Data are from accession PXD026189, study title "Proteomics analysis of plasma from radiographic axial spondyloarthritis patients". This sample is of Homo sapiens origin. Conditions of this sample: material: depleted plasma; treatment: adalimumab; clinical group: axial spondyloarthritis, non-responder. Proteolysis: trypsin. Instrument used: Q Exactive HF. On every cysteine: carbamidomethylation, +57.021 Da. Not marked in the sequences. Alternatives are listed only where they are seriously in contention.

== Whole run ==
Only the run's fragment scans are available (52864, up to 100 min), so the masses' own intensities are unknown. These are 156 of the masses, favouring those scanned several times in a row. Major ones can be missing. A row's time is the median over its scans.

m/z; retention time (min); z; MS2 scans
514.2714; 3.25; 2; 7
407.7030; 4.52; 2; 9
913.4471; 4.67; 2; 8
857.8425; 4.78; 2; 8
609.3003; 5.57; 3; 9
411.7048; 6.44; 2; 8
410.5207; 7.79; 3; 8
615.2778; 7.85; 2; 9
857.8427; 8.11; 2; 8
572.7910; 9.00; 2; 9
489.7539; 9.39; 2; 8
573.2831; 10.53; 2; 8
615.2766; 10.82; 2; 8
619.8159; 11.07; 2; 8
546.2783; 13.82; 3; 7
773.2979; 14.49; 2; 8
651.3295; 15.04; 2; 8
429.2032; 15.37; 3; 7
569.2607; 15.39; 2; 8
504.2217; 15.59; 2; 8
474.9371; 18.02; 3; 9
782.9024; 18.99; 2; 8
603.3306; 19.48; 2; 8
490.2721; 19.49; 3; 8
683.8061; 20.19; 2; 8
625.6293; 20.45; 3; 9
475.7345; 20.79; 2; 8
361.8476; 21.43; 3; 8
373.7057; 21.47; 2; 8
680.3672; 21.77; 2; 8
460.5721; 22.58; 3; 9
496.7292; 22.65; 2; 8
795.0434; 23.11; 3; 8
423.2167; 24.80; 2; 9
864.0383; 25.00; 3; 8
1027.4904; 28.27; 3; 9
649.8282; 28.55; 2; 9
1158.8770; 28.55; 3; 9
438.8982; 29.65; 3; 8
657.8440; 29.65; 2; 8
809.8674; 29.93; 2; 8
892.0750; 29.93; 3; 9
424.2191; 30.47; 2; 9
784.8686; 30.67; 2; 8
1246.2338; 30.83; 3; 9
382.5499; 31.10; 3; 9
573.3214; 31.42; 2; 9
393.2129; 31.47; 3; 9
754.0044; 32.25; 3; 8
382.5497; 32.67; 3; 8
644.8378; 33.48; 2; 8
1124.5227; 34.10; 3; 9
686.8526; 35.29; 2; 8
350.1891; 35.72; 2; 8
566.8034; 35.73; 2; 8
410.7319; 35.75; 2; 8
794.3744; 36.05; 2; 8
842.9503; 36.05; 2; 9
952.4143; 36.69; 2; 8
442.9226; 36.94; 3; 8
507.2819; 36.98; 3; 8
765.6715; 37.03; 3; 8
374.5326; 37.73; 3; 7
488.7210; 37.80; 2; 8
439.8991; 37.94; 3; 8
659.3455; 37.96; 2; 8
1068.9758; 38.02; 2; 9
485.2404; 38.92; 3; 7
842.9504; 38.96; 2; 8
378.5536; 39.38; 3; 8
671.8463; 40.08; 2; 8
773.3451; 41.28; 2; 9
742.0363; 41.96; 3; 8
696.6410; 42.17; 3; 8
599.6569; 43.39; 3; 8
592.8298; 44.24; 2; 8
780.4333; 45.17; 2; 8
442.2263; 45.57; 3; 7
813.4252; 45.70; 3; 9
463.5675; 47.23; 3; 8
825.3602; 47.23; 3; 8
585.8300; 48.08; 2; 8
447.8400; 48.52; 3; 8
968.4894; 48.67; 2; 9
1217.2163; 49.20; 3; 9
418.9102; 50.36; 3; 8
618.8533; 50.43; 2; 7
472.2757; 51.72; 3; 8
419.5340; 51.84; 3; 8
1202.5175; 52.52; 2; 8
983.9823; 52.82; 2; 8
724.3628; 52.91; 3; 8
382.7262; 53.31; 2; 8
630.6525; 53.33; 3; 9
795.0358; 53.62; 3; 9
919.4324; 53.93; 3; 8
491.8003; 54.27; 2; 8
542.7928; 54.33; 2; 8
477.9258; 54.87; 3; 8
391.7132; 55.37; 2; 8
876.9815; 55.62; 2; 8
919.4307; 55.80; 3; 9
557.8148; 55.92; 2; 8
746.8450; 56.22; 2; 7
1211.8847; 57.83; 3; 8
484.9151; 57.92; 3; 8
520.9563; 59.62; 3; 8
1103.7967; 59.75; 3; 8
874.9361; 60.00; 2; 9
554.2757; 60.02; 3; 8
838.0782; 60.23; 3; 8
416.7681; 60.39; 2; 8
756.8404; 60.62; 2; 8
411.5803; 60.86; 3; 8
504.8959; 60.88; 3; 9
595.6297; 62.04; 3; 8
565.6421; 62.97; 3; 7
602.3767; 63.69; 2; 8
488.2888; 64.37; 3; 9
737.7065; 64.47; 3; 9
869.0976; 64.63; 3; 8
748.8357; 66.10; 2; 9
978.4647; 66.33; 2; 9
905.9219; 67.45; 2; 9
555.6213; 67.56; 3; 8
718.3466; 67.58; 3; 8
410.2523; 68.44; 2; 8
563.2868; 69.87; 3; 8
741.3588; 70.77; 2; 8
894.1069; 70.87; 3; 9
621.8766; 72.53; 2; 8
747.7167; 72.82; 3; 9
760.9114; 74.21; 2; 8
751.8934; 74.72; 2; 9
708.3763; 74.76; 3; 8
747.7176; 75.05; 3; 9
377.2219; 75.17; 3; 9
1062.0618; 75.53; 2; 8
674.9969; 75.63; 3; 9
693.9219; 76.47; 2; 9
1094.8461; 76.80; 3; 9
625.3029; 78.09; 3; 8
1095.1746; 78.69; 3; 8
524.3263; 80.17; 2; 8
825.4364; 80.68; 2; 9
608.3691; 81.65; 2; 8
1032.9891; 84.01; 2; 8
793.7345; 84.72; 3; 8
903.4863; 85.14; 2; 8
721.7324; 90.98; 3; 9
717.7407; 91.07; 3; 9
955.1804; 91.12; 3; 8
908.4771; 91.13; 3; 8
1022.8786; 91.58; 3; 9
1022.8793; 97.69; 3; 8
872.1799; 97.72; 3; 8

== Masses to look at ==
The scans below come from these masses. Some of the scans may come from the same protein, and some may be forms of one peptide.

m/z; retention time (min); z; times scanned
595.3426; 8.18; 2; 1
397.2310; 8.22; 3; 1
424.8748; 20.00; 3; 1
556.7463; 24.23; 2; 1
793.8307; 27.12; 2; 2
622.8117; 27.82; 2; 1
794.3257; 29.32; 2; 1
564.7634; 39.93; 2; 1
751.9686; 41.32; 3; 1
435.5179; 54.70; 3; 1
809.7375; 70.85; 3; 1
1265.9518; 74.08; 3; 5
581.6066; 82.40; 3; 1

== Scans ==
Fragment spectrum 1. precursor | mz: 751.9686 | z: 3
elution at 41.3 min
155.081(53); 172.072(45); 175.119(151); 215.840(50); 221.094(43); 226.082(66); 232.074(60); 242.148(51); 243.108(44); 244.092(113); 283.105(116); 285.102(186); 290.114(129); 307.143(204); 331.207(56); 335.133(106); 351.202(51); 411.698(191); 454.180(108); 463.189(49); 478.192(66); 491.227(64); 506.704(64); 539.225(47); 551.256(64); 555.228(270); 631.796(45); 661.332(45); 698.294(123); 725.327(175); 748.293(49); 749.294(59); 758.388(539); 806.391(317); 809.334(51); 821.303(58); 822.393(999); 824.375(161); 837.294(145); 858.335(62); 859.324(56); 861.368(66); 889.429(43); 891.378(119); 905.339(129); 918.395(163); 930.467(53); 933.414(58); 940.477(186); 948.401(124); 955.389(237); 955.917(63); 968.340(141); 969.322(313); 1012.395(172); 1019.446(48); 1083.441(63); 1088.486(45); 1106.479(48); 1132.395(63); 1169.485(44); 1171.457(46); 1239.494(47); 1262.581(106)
Potential peptides: unassigned
Some peaks fit a peptide that may have been co-isolated: KEDSCQLGYSAGPCMGM[+15.9949]TSR/3 at m/z 750.98, with y1 175.119, y6 698.294, b6 748.293, b8 918.395, y9 1012.395, y10 1083.441

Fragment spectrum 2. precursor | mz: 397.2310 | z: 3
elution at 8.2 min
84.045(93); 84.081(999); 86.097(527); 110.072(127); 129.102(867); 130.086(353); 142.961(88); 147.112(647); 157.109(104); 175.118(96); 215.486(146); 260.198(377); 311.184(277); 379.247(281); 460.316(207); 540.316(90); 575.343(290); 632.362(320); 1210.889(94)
Potential peptides:
#1 KKAETGDTVLK (99%)
Protein: Vascular cell adhesion protein 1 (VCAM1, P19320)
Matched peaks:
84.045 imm E-H2O
84.081 imm K-NH3
86.097 imm L/I
129.102 b2(2+)
130.086 y1-NH3
147.112 y1
260.198 y2
460.316 y4
540.316 b5-H2O
575.343 y5
632.362 y6

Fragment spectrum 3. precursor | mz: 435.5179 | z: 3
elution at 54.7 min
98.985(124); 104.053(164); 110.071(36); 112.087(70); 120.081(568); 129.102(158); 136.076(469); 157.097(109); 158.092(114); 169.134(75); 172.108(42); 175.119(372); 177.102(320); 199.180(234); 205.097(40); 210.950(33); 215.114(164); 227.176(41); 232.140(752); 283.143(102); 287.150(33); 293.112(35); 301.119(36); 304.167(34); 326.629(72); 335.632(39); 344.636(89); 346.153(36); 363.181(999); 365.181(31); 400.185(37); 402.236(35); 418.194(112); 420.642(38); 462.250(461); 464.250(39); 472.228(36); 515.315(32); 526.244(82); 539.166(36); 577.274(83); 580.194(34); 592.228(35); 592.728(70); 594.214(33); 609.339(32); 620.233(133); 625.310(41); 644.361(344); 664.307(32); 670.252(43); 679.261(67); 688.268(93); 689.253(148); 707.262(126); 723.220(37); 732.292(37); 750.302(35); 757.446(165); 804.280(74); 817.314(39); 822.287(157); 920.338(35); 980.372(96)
Potential peptides: no confident match

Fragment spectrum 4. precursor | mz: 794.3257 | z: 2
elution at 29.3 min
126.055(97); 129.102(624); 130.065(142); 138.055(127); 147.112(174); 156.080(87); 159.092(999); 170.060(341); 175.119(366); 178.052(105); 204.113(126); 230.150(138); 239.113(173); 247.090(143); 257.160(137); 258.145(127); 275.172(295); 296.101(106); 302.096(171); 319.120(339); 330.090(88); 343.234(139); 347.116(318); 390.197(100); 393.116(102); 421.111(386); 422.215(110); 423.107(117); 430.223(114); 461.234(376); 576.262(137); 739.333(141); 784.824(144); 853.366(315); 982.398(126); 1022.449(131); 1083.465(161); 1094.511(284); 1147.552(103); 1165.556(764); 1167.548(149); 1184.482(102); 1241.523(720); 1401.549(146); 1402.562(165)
Potential peptides:
#1 WCGTTQ[+0.9840]NYDADQK (98%)
Protein: Fibronectin (FN1, P02751)
Matched peaks:
129.102 y1-H2O
147.112 y1
159.092 imm W
257.160 y2-H2O
258.145 y2-NH3
275.172 y2
302.096 int(DAD)
319.120 a2
347.116 b2
390.197 y3
461.234 y4
576.262 y5
739.333 y6
853.366 y7
982.398 y8
1083.465 y9
1241.523 y11
1401.549 y12
1402.562 y12 isotope

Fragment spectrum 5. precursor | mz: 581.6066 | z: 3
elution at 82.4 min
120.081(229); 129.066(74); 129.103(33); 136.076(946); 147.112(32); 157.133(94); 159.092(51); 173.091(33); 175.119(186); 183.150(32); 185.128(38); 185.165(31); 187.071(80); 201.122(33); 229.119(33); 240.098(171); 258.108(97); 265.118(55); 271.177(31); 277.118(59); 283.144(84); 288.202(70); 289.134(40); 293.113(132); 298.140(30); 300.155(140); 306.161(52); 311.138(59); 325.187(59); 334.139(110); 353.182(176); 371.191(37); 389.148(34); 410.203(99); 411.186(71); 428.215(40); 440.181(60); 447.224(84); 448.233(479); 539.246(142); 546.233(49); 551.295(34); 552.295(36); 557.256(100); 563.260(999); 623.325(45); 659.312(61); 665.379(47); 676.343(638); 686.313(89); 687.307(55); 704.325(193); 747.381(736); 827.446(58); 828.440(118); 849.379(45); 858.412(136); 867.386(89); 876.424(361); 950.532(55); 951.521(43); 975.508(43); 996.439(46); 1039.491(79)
Potential peptides:
#1 EQLGEFYEALDCLR (99%)
Protein: Alpha-1-acid glycoprotein 1 (ORM1, P02763)
Matched peaks:
120.081 imm F
136.076 imm Y
157.133 int(AL-CO)
175.119 y1
185.128 int(AL)
187.071 int(GE)
201.122 int(LD-CO)
229.119 int(LD)
240.098 b2-H2O
258.108 b2
265.118 int(YE-CO)
271.177 y2-NH3
277.118 int(EF)
283.144 int(FY-CO)
288.202 y2
293.113 int(YE)
300.155 int(LGE)
311.138 int(FY)
334.139 int(GEF)
353.182 b3-H2O
371.191 b3
389.148 int(LDC)
410.203 b4-H2O
411.186 b4-NH3
428.215 b4
440.181 int(EFY)
447.224 int(LGEF)
448.233 y3
539.246 b5-H2O
546.233 y4-NH3
557.256 b5
563.260 y4
659.312 y5-NH3
676.343 y5
686.313 b6-H2O
704.325 b6
747.381 y6
849.379 b7-H2O
858.412 y7-H2O
867.386 b7
876.424 y7
996.439 b8
1039.491 y8

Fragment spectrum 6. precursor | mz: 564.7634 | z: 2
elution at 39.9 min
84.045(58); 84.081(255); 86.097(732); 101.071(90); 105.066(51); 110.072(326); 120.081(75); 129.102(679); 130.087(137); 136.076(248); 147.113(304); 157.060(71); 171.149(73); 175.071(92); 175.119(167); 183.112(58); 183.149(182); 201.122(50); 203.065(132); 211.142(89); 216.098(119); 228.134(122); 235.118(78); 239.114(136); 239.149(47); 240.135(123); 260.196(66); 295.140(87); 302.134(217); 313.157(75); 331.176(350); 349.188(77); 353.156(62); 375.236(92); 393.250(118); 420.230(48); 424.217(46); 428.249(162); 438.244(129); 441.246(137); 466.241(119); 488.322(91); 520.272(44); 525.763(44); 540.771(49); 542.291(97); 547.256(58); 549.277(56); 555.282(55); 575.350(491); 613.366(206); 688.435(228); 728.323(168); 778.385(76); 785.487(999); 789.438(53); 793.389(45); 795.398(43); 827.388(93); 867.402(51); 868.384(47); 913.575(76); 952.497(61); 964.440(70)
Potential peptides:
#1 SDVVYTDW[+15.9949]K (75%)
Protein: Alpha-1-acid glycoprotein 1 (ORM1, P02763), if the peptide is right
Matched peaks:
84.081 imm K-NH3
129.102 y1-H2O
130.087 y1-NH3
136.076 imm Y
147.113 y1
175.071 a2
203.065 b2
302.134 b3
331.176 y2-H2O
349.188 y2
547.256 y4-H2O
728.323 y5
827.388 y6

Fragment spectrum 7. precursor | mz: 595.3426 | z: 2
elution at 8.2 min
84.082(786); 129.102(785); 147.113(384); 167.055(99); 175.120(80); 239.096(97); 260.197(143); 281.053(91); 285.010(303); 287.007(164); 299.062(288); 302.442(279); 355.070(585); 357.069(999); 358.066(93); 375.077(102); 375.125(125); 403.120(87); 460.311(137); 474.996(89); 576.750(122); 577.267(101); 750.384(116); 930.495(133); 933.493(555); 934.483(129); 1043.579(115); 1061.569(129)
The same neutral mass as scan 2, in a different charge state and at about the same time. The peaks in common include that scan's y1, y2 and y4.
Potential peptides:
#1 KKAETGDTVLK (99%)
Protein: Vascular cell adhesion protein 1 (VCAM1, P19320)
Matched peaks:
84.082 imm K-NH3
129.102 y1-H2O
147.113 y1
260.197 y2
460.311 y4
930.495 b9
933.493 y9
1043.579 b10
1061.569 y10

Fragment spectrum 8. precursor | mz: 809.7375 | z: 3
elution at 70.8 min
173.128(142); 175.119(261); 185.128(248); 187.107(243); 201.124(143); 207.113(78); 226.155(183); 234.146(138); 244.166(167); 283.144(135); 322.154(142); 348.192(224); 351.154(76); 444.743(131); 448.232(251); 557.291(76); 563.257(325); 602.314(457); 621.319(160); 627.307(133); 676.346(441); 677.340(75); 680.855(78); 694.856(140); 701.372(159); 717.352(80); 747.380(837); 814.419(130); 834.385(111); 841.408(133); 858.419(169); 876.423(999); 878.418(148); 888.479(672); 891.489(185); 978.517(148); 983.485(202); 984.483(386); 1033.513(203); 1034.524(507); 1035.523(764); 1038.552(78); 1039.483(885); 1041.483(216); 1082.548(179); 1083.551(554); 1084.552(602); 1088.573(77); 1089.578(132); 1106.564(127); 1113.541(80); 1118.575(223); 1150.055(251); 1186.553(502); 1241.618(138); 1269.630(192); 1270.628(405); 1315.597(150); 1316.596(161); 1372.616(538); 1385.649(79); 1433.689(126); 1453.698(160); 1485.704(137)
Against scan 5, the neutral mass is about 684.39 Da heavier. The peaks in common include that scan's y1, y3, y4, y5, y6, y7 and y8.
Potential peptides:
#1 KPETTKEQLGEFYEALDCLR (99%)
Protein: Alpha-1-acid glycoprotein 1 (ORM1, P02763)
Matched peaks:
175.119 y1
185.128 int(AL)
226.155 b2
448.232 y3
557.291 b5
563.257 y4
621.319 b11(2+)
676.346 y5
694.856 b12(2+)
747.380 y6
814.419 b7
858.419 y7-H2O
876.423 y7
1038.552 b9-NH3
1039.483 y8
1150.055 y19(2+)
1186.553 y9
1241.618 b11
1315.597 y10
1316.596 y10 isotope
1372.616 y11
1485.704 y12

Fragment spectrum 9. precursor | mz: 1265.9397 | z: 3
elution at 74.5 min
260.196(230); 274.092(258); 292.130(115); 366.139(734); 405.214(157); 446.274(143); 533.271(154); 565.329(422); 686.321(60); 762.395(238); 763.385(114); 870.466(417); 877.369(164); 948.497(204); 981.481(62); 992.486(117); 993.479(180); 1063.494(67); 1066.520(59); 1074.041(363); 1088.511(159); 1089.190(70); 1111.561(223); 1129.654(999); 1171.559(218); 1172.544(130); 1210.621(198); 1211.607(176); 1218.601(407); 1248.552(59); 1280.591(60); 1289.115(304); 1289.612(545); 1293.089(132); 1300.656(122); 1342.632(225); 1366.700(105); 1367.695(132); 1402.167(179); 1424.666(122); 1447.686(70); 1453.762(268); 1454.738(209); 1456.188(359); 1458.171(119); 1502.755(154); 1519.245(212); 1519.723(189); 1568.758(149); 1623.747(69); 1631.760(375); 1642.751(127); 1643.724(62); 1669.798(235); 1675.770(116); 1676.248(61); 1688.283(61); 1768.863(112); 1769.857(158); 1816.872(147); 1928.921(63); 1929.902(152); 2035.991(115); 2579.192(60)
Potential peptides:
#1 AAVYQPQPHPQ[+0.9840]PPPYGHCVTDSGVVYSVGMQWLK as its M+1 isotope (90%)
Protein: Fibronectin (FN1, P02751)
Matched peaks:
260.196 y2
405.214 b4
446.274 y3
533.271 b5
686.321 int(PQPHPQ[+0.9840])
762.395 y6
948.497 y8
992.486 b9
1063.494 b19(2+)
1111.561 y9
1171.559 b21(2+)
1210.621 y10
1218.601 b11
1280.591 y23-NH3(2+)
1289.115 y23(2+)
1289.612 y23(2+) isotope
1293.089 b24(2+)
1342.632 b25(2+)
1366.700 y12
1367.695 y12 isotope
1402.167 y25(2+)
1453.762 y13
1519.245 y27(2+)
1568.758 y14
1631.760 y29(2+)
1669.798 y15
1768.863 y16
1769.857 y16 isotope
1928.921 y17

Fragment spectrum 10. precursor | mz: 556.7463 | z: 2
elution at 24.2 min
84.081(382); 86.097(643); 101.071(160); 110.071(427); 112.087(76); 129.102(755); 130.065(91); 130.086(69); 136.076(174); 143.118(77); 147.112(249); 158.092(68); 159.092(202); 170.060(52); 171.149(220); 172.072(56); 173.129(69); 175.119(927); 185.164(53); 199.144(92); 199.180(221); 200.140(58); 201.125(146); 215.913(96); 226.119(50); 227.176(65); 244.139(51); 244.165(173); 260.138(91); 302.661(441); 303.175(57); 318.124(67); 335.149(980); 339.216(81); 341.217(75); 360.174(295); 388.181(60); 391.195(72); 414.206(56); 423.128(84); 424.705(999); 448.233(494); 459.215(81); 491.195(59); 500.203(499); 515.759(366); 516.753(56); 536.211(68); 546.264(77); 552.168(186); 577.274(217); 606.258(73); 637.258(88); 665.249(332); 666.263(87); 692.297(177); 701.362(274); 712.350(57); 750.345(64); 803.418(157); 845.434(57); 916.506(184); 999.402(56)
Potential peptides:
#1 FM[+15.9949]PSGELCR (95%)
Protein: Disintegrin and metalloproteinase domain-containing protein 21 (ADAM21, Q9UKJ8)
Matched peaks:
86.097 imm L/I
112.087 imm R-NH3
158.092 y1-NH3
175.119 y1
318.124 y2-NH3
335.149 y2
448.233 y3
536.211 b5
577.274 y4

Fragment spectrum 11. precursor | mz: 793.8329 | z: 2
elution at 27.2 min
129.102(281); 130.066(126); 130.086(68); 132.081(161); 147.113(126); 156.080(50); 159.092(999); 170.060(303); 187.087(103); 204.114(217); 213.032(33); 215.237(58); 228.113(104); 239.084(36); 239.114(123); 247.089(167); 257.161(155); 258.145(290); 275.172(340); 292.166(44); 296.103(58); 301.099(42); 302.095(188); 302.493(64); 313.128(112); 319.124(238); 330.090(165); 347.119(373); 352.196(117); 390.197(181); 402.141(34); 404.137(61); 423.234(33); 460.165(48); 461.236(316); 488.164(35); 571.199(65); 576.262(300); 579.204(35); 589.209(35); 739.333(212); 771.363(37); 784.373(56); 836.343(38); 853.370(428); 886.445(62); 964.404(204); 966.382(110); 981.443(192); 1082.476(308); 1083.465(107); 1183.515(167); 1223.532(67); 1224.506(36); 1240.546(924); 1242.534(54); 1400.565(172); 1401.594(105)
Compared with scan 4, the neutral mass is about 0.99 Da lighter. The peaks in common include scan 4's b2, y1, y2, y3, y4, y5, y6 and y7. Moved by the same mass: that scan's y9 to 1082.476, y11 to 1240.546, y12 to 1400.565.
Potential peptides:
#1 WCGTTQNYDADQK (99%)
Protein: Fibronectin (FN1, P02751)
Matched peaks:
129.102 y1-H2O
130.086 y1-NH3
147.113 y1
159.092 imm W
257.161 y2-H2O
258.145 y2-NH3
275.172 y2
319.124 a2
347.119 b2
390.197 y3
404.137 b3
461.236 y4
576.262 y5
739.333 y6
836.343 y7-NH3
853.370 y7
964.404 y8-NH3
1082.476 y9
1183.515 y10
1223.532 y11-NH3
1240.546 y11
1400.565 y12

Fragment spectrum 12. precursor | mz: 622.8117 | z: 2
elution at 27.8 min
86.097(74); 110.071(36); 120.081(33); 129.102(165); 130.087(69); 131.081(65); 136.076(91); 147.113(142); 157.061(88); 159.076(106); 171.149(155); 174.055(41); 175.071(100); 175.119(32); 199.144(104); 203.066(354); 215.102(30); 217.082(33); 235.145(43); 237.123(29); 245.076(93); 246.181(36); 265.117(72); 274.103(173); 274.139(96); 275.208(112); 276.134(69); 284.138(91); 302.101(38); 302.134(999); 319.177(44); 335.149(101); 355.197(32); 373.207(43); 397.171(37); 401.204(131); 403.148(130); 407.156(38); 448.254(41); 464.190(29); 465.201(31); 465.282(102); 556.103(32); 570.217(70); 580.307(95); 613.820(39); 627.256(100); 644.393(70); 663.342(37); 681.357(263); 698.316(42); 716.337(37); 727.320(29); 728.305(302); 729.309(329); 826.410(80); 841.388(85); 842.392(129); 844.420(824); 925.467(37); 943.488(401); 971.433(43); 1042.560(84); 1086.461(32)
Potential peptides:
#1 SDVVYTDW[+3.9949]KK (90%)
Protein: Alpha-1-acid glycoprotein 1 (ORM1, P02763)
Matched peaks:
129.102 y1-H2O
130.087 y1-NH3
136.076 imm Y
147.113 y1
171.149 int(VV-CO)
175.071 a2
199.144 int(VV)
203.066 b2
215.102 int(DV)
217.082 int(TD)
237.123 int(YT-CO)
265.117 int(YT)
274.139 a3
275.208 y2
302.134 b3
319.177 int(W[+3.9949]K)
373.207 a4
401.204 b4
407.156 int(TDW[+3.9949])
448.254 y3-NH3
465.282 y3
570.217 int(YTDW[+3.9949])
580.307 y4
663.342 y5-H2O
681.357 y5
826.410 y6-H2O
844.420 y6
943.488 y7
1042.560 y8

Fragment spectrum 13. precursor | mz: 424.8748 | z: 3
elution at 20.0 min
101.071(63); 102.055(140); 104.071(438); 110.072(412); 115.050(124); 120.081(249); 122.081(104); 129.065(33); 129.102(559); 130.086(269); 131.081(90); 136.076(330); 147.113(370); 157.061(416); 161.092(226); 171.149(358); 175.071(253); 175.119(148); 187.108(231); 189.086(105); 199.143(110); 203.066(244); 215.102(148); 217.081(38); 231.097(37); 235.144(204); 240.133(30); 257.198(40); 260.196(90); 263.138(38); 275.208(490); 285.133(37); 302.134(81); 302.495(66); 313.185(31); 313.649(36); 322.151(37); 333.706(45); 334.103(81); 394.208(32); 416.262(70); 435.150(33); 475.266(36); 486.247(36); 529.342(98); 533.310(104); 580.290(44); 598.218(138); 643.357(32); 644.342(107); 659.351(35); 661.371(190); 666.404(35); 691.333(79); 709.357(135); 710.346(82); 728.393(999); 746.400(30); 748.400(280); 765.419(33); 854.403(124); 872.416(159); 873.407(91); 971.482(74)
Against scan 12, the neutral mass is about 27.99 Da heavier. Recurring here: scan 12's b2, b3, y1 and y2. Moved by the same mass: scan 12's y5 to 709.357, y6 to 872.416, y7 to 971.482.
Potential peptides:
#1 SDVVYTDW[+31.9898]KK (90%)
Protein: Alpha-1-acid glycoprotein 1 (ORM1, P02763)
Matched peaks:
129.102 y1-H2O
130.086 y1-NH3
136.076 imm Y
147.113 y1
175.071 a2
203.066 b2
257.198 y2-H2O
275.208 y2
302.134 b3
435.150 int(TDW[+31.9898])
475.266 y3-H2O
486.247 y7(2+)
598.218 int(YTDW[+31.9898])
691.333 y5-H2O
709.357 y5
854.403 y6-H2O
872.416 y6
971.482 y7

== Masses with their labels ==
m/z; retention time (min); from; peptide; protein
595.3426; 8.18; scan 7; KKAETGDTVLK; VCAM1
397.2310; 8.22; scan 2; KKAETGDTVLK; VCAM1
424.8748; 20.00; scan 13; SDVVYTDW[+31.9898]KK; ORM1
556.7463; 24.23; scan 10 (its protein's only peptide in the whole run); FM[+15.9949]PSGELCR; ADAM21 (rests on one peptide)
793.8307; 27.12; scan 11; WCGTTQNYDADQK; FN1
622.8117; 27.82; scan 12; SDVVYTDW[+3.9949]KK; ORM1
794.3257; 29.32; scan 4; WCGTTQ[+0.9840]NYDADQK; FN1
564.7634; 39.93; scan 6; SDVVYTDW[+15.9949]K (uncertain); ORM1, if the peptide is right
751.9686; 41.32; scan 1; unlabelled; -
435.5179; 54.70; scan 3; unlabelled; -
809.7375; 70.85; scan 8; KPETTKEQLGEFYEALDCLR; ORM1
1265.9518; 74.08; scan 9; AAVYQPQPHPQ[+0.9840]PPPYGHCVTDSGVVYSVGMQWLK as its M+1 isotope; FN1
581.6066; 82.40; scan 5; EQLGEFYEALDCLR; ORM1

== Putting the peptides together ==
- Scans 4, 9 and 11: 2 peptides of Fibronectin (FN1, P02751). These scans cover residues 291-324 and 445-457 of its 2477 residues.
- Scans 5, 8, 12 and 13: 3 peptides of Alpha-1-acid glycoprotein 1 (ORM1, P02763). These scans cover residues 148-167 and 171-180 of its 201 residues. Scan 6 may belong here too.